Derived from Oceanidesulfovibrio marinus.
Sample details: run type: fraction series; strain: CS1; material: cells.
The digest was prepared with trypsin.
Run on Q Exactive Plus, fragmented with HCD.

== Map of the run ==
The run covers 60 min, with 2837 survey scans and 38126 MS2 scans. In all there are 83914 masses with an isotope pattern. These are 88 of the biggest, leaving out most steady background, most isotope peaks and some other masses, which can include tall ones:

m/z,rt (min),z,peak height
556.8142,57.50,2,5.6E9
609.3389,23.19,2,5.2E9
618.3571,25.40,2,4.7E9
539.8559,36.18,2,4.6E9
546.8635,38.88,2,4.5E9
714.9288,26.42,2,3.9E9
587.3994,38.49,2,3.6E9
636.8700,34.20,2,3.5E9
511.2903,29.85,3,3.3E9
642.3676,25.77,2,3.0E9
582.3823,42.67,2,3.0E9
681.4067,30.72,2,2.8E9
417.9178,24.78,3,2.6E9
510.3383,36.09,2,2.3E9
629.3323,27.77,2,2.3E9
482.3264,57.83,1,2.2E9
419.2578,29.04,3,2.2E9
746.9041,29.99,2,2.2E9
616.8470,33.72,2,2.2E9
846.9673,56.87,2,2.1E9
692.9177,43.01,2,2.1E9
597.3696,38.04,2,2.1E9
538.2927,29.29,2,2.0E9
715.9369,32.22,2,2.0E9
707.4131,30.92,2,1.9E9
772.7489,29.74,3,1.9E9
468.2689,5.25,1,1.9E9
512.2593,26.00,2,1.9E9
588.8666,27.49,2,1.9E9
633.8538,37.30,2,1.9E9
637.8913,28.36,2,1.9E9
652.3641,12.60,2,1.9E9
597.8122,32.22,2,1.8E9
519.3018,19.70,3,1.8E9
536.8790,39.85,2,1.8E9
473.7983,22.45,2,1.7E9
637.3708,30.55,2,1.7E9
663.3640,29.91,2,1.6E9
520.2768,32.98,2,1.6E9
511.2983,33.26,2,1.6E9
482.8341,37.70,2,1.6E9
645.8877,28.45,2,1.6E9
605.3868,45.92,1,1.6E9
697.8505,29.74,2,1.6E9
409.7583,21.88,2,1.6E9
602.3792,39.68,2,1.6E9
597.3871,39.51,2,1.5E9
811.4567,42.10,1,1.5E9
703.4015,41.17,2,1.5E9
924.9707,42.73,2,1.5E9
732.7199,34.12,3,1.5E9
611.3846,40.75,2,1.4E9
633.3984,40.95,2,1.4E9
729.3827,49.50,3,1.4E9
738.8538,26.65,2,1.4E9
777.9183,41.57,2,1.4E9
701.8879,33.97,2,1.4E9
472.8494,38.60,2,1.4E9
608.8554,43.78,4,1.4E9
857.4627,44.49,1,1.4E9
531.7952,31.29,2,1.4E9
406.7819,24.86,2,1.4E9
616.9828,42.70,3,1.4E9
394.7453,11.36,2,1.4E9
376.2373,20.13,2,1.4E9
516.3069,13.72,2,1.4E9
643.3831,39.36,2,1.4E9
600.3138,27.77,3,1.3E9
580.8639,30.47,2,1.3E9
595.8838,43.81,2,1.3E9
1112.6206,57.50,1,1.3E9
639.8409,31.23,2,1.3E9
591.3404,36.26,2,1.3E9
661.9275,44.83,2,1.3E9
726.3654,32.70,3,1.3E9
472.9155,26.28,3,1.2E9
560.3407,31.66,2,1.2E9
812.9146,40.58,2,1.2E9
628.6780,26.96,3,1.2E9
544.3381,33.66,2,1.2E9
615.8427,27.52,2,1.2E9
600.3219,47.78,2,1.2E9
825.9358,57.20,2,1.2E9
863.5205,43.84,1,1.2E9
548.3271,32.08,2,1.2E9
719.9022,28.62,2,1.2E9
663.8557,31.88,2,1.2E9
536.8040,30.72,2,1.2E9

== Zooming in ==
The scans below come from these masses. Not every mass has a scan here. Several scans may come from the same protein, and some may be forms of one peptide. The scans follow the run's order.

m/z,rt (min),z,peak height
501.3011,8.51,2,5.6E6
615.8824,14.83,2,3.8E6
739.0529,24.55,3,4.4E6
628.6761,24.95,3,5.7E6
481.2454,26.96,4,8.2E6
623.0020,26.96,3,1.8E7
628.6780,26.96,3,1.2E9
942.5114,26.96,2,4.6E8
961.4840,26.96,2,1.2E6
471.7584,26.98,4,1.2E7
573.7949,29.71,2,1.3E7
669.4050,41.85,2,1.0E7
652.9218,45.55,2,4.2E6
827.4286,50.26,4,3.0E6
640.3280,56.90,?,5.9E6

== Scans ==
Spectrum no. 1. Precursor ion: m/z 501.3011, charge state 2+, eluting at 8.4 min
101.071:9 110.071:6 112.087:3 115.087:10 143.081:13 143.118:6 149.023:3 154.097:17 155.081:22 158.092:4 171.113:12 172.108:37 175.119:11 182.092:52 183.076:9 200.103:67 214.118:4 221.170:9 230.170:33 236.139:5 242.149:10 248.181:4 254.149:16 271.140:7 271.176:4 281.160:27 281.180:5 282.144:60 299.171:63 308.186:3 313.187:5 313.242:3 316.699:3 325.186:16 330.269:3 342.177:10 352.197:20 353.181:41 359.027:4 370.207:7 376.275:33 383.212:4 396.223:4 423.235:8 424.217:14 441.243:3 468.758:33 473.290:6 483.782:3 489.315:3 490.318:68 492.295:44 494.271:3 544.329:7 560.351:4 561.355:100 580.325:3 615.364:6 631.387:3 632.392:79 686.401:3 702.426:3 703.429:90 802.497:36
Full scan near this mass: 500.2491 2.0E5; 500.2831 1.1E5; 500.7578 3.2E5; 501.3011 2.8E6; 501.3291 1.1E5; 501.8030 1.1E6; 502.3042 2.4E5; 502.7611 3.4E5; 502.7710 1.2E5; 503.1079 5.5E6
Explained peaks: {"y1 +K(+229.16)": 376.275, "y2 +N": 490.318, "y3 +A": 561.355, "y4 +A": 632.392, "y4++": 316.699, "y5 +A": 703.429, "y6 +V": 802.497, "b2 +QA": 200.103, "b3 +V": 299.171, "b4 +A": 370.207, "b5 +A": 441.243, "y2-NH3": 473.290, "y3-NH3": 544.329, "y4-NH3": 615.364, "y4-NH3++": 308.186, "y5-NH3": 686.401, "b2-H2O": 182.092, "b2-NH3": 183.076, "b3-H2O": 281.160, "b3-NH3": 282.144, "b4-H2O": 352.197, "b4-NH3": 353.181, "b5-H2O": 423.235, "b5-NH3": 424.217, "b6-H2O": 494.271, "a1": 101.071, "a2": 172.108, "a3": 271.176, "precursor-H2O++": 492.295, "int. AA-CO": 115.087, "int. AA": 143.081, "int. AV-CO": 143.118, "int. AV": 171.113, "int. AAA": 214.118, "int. AVA": 242.149, "int. AVAA": 313.187, "tag ion": 230.170}
Matches:
1. QAVAAANK(+229.16) (very high)
From: Branched-chain amino acid ABC transporter substrate-binding protein (DQK91_04950, A0A6P1ZNW6)

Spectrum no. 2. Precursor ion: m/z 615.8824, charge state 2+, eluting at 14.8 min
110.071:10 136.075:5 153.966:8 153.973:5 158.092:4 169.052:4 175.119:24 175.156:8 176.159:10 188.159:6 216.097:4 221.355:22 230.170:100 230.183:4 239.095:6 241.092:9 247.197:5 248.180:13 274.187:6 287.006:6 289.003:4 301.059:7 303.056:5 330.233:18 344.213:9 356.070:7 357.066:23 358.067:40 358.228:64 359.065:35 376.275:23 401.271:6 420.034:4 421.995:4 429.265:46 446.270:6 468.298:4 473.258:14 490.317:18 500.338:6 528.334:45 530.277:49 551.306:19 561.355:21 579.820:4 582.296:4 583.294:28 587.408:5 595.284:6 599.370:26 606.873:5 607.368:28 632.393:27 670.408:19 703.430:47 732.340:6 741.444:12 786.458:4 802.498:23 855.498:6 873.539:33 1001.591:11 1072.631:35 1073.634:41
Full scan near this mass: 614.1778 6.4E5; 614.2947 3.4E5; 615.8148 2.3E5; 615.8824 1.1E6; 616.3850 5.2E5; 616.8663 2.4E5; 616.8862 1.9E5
Relative to scan 1, this peptide measures about 229.16 Da heavier. The peaks in common include scan 1's y1, y2, y3, y4, y5 and y6. Moved by the same mass: scan 1's b2 to 429.265, b3 to 528.334, b4 to 599.370, b5 to 670.408.
Explained peaks: {"y1 +K(+229.16)": 376.275, "y2 +N": 490.317, "y3 +A": 561.355, "y4 +A": 632.393, "y5 +A": 703.430, "y6 +V": 802.498, "y7 +A": 873.539, "b1 +(+229.16)-Q": 358.228, "b2 +A": 429.265, "b3 +V": 528.334, "b4 +A": 599.370, "b5 +A": 670.408, "b6 +A": 741.444, "a1": 330.233, "a2": 401.271, "a3": 500.338, "precursor-H2O++": 606.873, "precursor-NH3++": 607.368, "tag ion": 230.170}
Matches:
1. (+229.16)-QAVAAANK(+229.16) (very high)
From: Branched-chain amino acid ABC transporter substrate-binding protein (DQK91_04950, A0A6P1ZNW6)

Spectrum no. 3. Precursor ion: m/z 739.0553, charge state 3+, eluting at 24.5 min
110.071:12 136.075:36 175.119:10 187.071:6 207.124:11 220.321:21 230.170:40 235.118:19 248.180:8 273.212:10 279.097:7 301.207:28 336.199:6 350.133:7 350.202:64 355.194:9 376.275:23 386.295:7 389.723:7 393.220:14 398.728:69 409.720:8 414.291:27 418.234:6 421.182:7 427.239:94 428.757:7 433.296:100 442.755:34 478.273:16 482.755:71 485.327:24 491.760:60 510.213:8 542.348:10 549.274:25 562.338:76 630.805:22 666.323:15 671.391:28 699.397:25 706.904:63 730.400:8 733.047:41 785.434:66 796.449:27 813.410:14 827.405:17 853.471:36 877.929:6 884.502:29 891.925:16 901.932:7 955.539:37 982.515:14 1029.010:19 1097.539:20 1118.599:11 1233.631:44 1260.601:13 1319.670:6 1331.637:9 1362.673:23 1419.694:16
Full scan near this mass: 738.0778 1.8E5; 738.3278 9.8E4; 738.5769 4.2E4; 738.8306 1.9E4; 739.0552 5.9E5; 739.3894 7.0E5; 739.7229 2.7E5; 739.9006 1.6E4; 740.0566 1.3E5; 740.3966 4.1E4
Explained peaks: {"y1 +K(+229.16)": 376.275, "y2 +G": 433.296, "y3 +E": 562.338, "y4 +H": 699.397, "y4++": 350.202, "y5 +P": 796.449, "y5++": 398.728, "y6 +G": 853.471, "y6++": 427.239, "y7 +E": 982.515, "y7++": 491.760, "y8 +D": 1097.539, "y8++": 549.274, "y9 +Y": 1260.601, "y9++": 630.805, "y10 +A": 1331.637, "y10++": 666.323, "b1 +(+229.16)-A": 301.207, "b2 +L": 414.291, "b3 +A": 485.327, "b4 +G": 542.348, "b5 +E": 671.391, "b6 +N": 785.434, "b7 +V": 884.502, "b8 +A": 955.539, "b9 +Y": 1118.599, "b10 +D": 1233.631, "b11 +E": 1362.673, "b12 +G": 1419.694, "b14++ +PH": 827.405, "b15++ +E": 891.925, "y5-H2O++": 389.723, "y6-H2O++": 418.234, "y7-H2O++": 482.755, "a1": 273.212, "a2": 386.295, "precursor-H2O+++": 733.047, "int. GE": 187.071, "int. PH-CO": 207.124, "int. PH": 235.118, "int. YD": 279.097, "int. AYD": 350.133, "int. EGPH": 421.182, "imm H": 110.071, "imm Y": 136.075, "tag ion": 230.170}
Matches:
1. (+229.16)-ALAGENVAYDEGPHEGK(+229.16) (very high)
From: Trehalose-binding protein (DQK91_15085, A0A6P1ZE86)

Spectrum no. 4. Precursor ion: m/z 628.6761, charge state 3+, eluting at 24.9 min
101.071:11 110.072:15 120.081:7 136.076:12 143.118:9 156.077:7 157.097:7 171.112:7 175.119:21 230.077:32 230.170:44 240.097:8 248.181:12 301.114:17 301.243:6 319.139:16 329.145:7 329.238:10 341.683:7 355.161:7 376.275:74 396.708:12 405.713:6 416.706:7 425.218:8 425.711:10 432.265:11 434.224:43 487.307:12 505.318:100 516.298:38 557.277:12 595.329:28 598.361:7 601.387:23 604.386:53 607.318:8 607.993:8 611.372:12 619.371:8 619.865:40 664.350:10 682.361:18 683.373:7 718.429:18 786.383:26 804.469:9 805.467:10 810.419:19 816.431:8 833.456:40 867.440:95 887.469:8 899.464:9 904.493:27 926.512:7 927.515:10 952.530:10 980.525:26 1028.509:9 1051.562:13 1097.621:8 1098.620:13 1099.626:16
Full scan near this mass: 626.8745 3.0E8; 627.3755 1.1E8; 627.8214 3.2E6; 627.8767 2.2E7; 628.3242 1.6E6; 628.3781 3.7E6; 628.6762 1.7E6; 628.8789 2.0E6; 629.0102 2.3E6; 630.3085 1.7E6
Explained peaks: {"y1 +K(+229.16)": 376.275, "y2 +E": 505.318, "y3 +V": 604.386, "y4 +N": 718.429, "y5 +D": 833.456, "y6 +A": 904.493, "b2 +(+229.16)-TT": 432.265, "b3 +Y": 595.329, "b4 +S": 682.361, "b5 +Q": 810.419, "b6 +G": 867.440, "b7 +L": 980.525, "b8 +A": 1051.562, "y2-H2O": 487.307, "y5-NH3": 816.431, "y6-NH3": 887.469, "b4-H2O": 664.350, "a7": 952.530, "int. GL-CO": 143.118, "int. GL": 171.112, "int. DN": 230.077, "int. ADN": 301.114, "int. DNV": 329.145, "imm Q": 101.071, "imm Y": 136.076, "tag ion": 230.170}
Matches:
1. (+229.16)-TTYSQGLADNVEK(+229.16) (very high)
From: Branched-chain amino acid ABC transporter substrate-binding protein (DQK91_04950, A0A6P1ZNW6)

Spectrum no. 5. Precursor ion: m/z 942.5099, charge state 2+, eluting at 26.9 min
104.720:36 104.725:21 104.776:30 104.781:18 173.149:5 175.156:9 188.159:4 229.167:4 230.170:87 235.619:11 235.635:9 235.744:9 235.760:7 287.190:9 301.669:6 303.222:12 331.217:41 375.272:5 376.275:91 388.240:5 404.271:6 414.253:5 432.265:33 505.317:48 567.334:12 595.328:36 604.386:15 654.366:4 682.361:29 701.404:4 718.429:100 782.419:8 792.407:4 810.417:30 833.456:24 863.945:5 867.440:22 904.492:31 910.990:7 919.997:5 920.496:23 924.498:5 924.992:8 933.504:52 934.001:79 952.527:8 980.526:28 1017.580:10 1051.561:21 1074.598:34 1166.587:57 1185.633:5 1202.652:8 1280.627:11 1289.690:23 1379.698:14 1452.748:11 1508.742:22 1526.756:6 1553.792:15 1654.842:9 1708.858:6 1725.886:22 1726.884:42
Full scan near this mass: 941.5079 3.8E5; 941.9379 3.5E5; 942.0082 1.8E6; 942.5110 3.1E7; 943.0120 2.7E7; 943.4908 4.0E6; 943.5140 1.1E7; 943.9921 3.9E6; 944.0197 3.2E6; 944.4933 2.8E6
The same neutral mass as scan 4, at another charge, but 2 min later. The peaks in common include scan 4's b7, b8, y1, y2, y3, y4, y5 and y6.
Explained peaks: {"y1 +K(+229.16)": 376.275, "y2 +E": 505.317, "y3 +V": 604.386, "y4 +N": 718.429, "y5 +D": 833.456, "y6 +A": 904.492, "y7 +L": 1017.580, "y8 +G": 1074.598, "y9 +Q": 1202.652, "y10 +S": 1289.690, "y11 +Y": 1452.748, "y12 +T": 1553.792, "b1 +(+229.16)-T": 331.217, "b2 +T": 432.265, "b3 +Y": 595.328, "b4 +S": 682.361, "b5 +Q": 810.417, "b6 +G": 867.440, "b7 +L": 980.526, "b8 +A": 1051.561, "b9 +D": 1166.587, "b10 +N": 1280.627, "b11 +V": 1379.698, "b12 +E": 1508.742, "y4-NH3": 701.404, "y9-NH3": 1185.633, "b2-H2O": 414.253, "b5-H2O": 792.407, "a1": 303.222, "a2": 404.271, "a3": 567.334, "a4": 654.366, "a5": 782.419, "a7": 952.527, "precursor-H2O++": 933.504, "precursor-NH3++": 934.001, "tag ion": 230.170}
Matches:
1. (+229.16)-TTYSQGLADNVEK(+229.16) (very high)
From: Branched-chain amino acid ABC transporter substrate-binding protein (DQK91_04950, A0A6P1ZNW6)

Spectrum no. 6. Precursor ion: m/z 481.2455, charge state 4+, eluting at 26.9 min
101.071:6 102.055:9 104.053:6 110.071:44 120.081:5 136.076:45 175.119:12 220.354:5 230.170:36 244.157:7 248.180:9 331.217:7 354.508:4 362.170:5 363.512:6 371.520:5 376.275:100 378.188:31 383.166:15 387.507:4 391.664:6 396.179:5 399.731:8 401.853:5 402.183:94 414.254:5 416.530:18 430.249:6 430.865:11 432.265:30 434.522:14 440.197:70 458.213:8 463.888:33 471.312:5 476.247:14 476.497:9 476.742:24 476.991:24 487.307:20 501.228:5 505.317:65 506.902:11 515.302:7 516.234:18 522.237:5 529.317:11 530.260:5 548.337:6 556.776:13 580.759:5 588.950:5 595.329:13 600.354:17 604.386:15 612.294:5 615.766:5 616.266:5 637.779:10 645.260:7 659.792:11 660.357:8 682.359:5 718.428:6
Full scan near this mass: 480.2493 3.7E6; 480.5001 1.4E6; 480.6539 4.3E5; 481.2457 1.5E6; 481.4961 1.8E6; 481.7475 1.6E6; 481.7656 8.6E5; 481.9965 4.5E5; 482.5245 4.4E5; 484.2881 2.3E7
Compared with scan 4, this peptide measures about 37.95 Da heavier. Shared peaks include that scan's b2, b3, b4, y1, y2, y3 and y4.
Explained peaks: {"y1 +K(+229.16)": 376.275, "y2 +E": 505.317, "y3 +V": 604.386, "y4 +N": 718.428, "y8++": 556.776, "b1 +(+229.16)-T": 331.217, "b2 +T": 432.265, "b3 +Y": 595.329, "b4 +S": 682.359, "y2-H2O": 487.307, "y2-H2O++": 244.157, "y9-NH3++": 612.294, "b2-H2O": 414.254, "precursor-H2O++++": 476.742, "precursor-NH3++++": 476.991, "imm Q": 101.071, "imm E": 102.055, "imm Y": 136.076, "tag ion": 230.170}
Matches:
1. (+229.16)-TTYSQGLADNVEK(+229.16) with a calcium ion in place of two protons (+37.947 Da) (unlocalised) (high)
From: Branched-chain amino acid ABC transporter substrate-binding protein (DQK91_04950, A0A6P1ZNW6)

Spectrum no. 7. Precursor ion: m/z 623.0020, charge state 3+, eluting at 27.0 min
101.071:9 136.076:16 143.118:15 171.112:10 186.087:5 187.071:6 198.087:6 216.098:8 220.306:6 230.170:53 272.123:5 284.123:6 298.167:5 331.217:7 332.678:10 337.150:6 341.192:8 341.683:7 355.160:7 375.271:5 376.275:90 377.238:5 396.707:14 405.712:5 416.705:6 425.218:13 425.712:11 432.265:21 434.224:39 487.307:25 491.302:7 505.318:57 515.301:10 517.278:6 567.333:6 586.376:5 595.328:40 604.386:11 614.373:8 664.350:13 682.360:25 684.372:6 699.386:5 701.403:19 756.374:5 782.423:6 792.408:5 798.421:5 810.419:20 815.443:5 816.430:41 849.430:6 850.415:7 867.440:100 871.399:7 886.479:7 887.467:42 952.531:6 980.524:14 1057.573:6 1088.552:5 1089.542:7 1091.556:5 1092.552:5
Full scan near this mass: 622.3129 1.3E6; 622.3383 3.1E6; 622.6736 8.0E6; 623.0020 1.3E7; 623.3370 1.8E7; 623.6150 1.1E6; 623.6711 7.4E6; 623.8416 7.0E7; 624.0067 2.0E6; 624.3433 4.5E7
Compared with scan 5, the neutral mass is about 17.02 Da lighter. Shared peaks include scan 5's b3, b4, b5, b6, b7, y1, y2 and y3. Shifted by that mass: that scan's y4 to 701.403, y5 to 816.430, y6 to 887.467, y8 to 1057.573.
Explained peaks: {"y1 +K(+229.16)": 376.275, "y2 +E": 505.318, "y3 +V": 604.386, "y4 +N(-17.03)": 701.403, "y5 +D": 816.430, "y6 +A": 887.467, "y8 +GL": 1057.573, "b1 +(+229.16)-T": 331.217, "b2 +T": 432.265, "b3 +Y": 595.328, "b4 +S": 682.360, "b5 +Q": 810.419, "b6 +G": 867.440, "b7 +L": 980.524, "y2-H2O": 487.307, "y3-H2O": 586.376, "y4-NH3": 684.372, "y5-H2O": 798.421, "b4-H2O": 664.350, "b5-H2O": 792.408, "b6-H2O": 849.430, "b6-NH3": 850.415, "a3": 567.333, "a5": 782.423, "a7": 952.531, "int. GL-CO": 143.118, "int. GL": 171.112, "int. QG": 186.087, "int. AD": 187.071, "int. SQ-H2O": 198.087, "int. SQ": 216.098, "imm Q": 101.071, "imm Y": 136.076, "tag ion": 230.170}
Matches:
1. (+229.16)-TTYSQGLADN(-17.03)VEK(+229.16) (moderate)
From: Branched-chain amino acid ABC transporter substrate-binding protein (DQK91_04950, A0A6P1ZNW6), if the peptide is right

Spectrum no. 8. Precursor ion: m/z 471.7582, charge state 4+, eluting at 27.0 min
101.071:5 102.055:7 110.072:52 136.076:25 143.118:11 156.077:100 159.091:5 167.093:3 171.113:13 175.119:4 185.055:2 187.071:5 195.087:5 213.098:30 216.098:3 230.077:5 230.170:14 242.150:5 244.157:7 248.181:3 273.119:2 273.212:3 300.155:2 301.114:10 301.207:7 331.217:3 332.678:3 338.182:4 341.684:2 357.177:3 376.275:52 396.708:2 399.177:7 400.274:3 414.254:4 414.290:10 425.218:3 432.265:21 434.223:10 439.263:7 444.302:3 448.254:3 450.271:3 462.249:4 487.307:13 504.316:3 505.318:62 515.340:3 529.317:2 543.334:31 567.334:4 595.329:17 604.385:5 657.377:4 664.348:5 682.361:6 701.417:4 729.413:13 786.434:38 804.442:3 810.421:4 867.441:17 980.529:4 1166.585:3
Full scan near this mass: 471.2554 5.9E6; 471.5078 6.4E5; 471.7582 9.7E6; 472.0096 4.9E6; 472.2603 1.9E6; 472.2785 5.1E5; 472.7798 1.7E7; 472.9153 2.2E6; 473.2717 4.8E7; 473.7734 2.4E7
The same neutral mass as scan 5, in a different charge state and at about the same time. Recurring here: scan 5's b4, b5, b6, b7, b9, y1, y2 and y3.
Explained peaks: {"y1 +K(+229.16)": 376.275, "y2 +E": 505.318, "y3 +V": 604.385, "b1 +(+229.16)-T": 331.217, "b2 +T": 432.265, "b3 +Y": 595.329, "b4 +S": 682.361, "b5 +Q": 810.421, "b6 +G": 867.441, "b7 +L": 980.529, "b9 +AD": 1166.585, "y2-H2O": 487.307, "y2-H2O++": 244.157, "b2-H2O": 414.254, "b4-H2O": 664.348, "a3": 567.334, "int. GLA": 242.150, "int. SQG": 273.119, "int. LAD": 300.155, "int. ADN": 301.114, "int. GLAD": 357.177, "imm Q": 101.071, "imm E": 102.055, "imm Y": 136.076, "tag ion": 230.170}
Matches:
1. (+229.16)-TTYSQGLADNVEK(+229.16) (very high)
From: Branched-chain amino acid ABC transporter substrate-binding protein (DQK91_04950, A0A6P1ZNW6)

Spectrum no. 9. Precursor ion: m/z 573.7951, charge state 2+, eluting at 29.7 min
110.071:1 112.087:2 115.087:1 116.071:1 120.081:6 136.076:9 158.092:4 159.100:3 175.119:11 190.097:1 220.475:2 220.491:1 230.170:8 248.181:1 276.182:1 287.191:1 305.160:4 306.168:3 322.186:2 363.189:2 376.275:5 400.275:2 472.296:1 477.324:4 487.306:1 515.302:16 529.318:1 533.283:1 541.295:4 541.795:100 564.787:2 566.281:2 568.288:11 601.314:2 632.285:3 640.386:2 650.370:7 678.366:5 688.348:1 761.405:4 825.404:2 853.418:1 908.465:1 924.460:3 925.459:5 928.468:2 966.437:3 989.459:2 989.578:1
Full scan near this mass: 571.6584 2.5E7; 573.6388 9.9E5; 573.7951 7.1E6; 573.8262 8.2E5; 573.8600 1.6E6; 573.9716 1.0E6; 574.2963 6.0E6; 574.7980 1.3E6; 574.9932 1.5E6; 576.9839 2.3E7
Explained peaks: {"y1 +R": 175.119, "y2 +F": 322.186, "y4 +YM(+15.99)": 632.285, "b1 +(+229.16)-G": 287.191, "b2 +L": 400.275, "b3 +D": 515.302, "b4 +Y": 678.366, "b5 +M(+15.99)": 825.404, "y1-NH3": 158.092, "y2-NH3": 305.160, "y4-CH4SO": 568.288, "b5-CH4SO": 761.405, "b6-CH4SO": 908.465, "a3": 487.306, "a4": 650.370, "precursor-CH4SO++": 541.795, "precursor-H2O++": 564.787, "imm R-NH3": 112.087, "imm F": 120.081, "imm Y": 136.076, "tag ion": 230.170}
Matches:
1. (+229.16)-GLDYM(+15.99)FR (very high)
From: Branched-chain amino acid ABC transporter substrate-binding protein (DQK91_04950, A0A6P1ZNW6)

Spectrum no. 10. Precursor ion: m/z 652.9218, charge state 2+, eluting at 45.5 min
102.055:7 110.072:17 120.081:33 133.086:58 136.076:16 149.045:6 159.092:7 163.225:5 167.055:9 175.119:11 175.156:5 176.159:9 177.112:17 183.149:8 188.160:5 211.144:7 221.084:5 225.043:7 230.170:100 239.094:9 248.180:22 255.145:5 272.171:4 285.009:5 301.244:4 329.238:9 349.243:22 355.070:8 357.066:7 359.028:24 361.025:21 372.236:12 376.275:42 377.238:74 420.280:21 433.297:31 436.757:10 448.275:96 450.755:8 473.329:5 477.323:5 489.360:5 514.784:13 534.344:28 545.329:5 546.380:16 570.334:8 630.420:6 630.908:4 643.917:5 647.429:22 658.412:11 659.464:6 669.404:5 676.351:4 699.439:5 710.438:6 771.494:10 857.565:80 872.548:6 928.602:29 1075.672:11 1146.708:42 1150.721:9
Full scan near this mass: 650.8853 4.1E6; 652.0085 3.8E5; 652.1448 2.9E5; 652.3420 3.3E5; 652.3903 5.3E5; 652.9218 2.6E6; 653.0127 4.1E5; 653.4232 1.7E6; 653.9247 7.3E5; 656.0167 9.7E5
Explained peaks: {"y1 +K(+229.16)": 376.275, "y2 +G": 433.297, "y3 +T": 534.344, "y4 +L": 647.429, "y6 +PI": 857.565, "y7 +A": 928.602, "b1 +(+229.16)-F": 377.238, "b2 +A": 448.275, "b3 +P": 545.329, "b4 +I": 658.412, "b5 +L": 771.494, "b6 +T": 872.548, "a1": 349.243, "a2": 420.280, "a4": 630.420, "precursor-H2O++": 643.917, "int. PI-CO": 183.149, "int. PI": 211.144, "imm F": 120.081, "tag ion": 230.170}
Matches:
1. (+229.16)-FAPILTGK(+229.16) (very high)
From: Trehalose-binding protein (DQK91_15085, A0A6P1ZE86)

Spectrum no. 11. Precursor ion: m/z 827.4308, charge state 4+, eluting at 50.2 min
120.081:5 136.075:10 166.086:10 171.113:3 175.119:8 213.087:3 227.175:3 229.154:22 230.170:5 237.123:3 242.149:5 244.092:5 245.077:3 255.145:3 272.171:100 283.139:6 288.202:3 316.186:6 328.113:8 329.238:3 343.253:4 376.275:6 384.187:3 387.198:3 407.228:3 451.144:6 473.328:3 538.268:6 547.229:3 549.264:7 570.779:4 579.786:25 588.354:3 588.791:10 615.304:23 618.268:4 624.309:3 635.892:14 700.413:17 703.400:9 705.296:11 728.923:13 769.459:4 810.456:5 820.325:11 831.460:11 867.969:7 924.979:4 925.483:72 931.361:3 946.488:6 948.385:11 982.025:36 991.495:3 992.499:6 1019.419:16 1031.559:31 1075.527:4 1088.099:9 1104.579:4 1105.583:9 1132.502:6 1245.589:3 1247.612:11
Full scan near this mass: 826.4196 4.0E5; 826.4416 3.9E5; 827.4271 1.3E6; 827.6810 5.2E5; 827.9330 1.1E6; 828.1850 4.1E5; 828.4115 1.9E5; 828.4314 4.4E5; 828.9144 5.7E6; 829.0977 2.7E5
Explained peaks: {"y1 +R": 175.119, "y2 +P": 272.171, "y3 +D": 387.198, "y4 +C(+57.02)": 547.229, "y5 +A": 618.268, "y6 +S": 705.296, "y7 +D": 820.325, "y8 +Q": 948.385, "y9 +A": 1019.419, "y10 +L": 1132.502, "y11 +L": 1245.589, "b1 +(+229.16)-V": 329.238, "b8++": 635.892, "b9++ +E": 700.413, "b10++ +G": 728.923, "b11++ +Y": 810.456, "b12++ +D": 867.969, "b13++ +D": 925.483, "b14++ +I": 982.025, "b15++ +V": 1031.559, "b16++ +L": 1088.099, "y2-NH3": 255.145, "y8-NH3": 931.361, "int. GI": 171.113, "int. DP": 213.087, "int. LL": 227.175, "int. QD": 244.092, "int. DE": 245.077, "int. GYDD": 451.144, "imm Y": 136.075, "tag ion": 230.170}
Matches:
1. (+229.16)-VIK(+229.16)DEGGIEGYDDIVLLAQDSAC(+57.02)DPR (very high)
From: Branched-chain amino acid ABC transporter substrate-binding protein (DQK91_04950, A0A6P1ZNW6)

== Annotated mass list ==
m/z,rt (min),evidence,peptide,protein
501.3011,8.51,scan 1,QAVAAANK(+229.16),Branched-chain amino acid ABC transporter substrate-binding protein (A0A6P1ZNW6)
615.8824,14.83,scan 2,(+229.16)-QAVAAANK(+229.16),Branched-chain amino acid ABC transporter substrate-binding protein (A0A6P1ZNW6)
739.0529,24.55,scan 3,(+229.16)-ALAGENVAYDEGPHEGK(+229.16),Trehalose-binding protein (A0A6P1ZE86)
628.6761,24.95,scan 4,(+229.16)-TTYSQGLADNVEK(+229.16),Branched-chain amino acid ABC transporter substrate-binding protein (A0A6P1ZNW6)
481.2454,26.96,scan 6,"(+229.16)-TTYSQGLADNVEK(+229.16), carrying a calcium ion in place of two protons (+37.947 Da) at an undetermined site",Branched-chain amino acid ABC transporter substrate-binding protein (A0A6P1ZNW6)
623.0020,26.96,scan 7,(+229.16)-TTYSQGLADN(-17.03)VEK(+229.16) (uncertain),"Branched-chain amino acid ABC transporter substrate-binding protein (A0A6P1ZNW6), if the peptide is right"
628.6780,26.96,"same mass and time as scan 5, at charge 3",(+229.16)-TTYSQGLADNVEK(+229.16),Branched-chain amino acid ABC transporter substrate-binding protein (A0A6P1ZNW6)
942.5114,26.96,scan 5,(+229.16)-TTYSQGLADNVEK(+229.16),Branched-chain amino acid ABC transporter substrate-binding protein (A0A6P1ZNW6)
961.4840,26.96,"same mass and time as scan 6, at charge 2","(+229.16)-TTYSQGLADNVEK(+229.16), carrying a calcium ion in place of two protons (+37.947 Da) at an undetermined site",Branched-chain amino acid ABC transporter substrate-binding protein (A0A6P1ZNW6)
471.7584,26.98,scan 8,(+229.16)-TTYSQGLADNVEK(+229.16),Branched-chain amino acid ABC transporter substrate-binding protein (A0A6P1ZNW6)
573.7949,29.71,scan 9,(+229.16)-GLDYM(+15.99)FR,Branched-chain amino acid ABC transporter substrate-binding protein (A0A6P1ZNW6)
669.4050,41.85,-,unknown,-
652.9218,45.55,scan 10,(+229.16)-FAPILTGK(+229.16),Trehalose-binding protein (A0A6P1ZE86)
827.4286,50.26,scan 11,(+229.16)-VIK(+229.16)DEGGIEGYDDIVLLAQDSAC(+57.02)DPR,Branched-chain amino acid ABC transporter substrate-binding protein (A0A6P1ZNW6)
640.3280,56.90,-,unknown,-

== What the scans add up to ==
- Scans 1, 2, 4, 5, 6, 8, 9 and 11: 4 peptides of Branched-chain amino acid ABC transporter substrate-binding protein (DQK91_04950, A0A6P1ZNW6). These scans cover residues 57-90, 136-142 and 174-186 of its 377 residues. Scan 7 may belong here too.
- Scans 3 and 10: 2 peptides of Trehalose-binding protein (DQK91_15085, A0A6P1ZE86). These scans cover residues 292-308 and 408-415 of its 557 residues.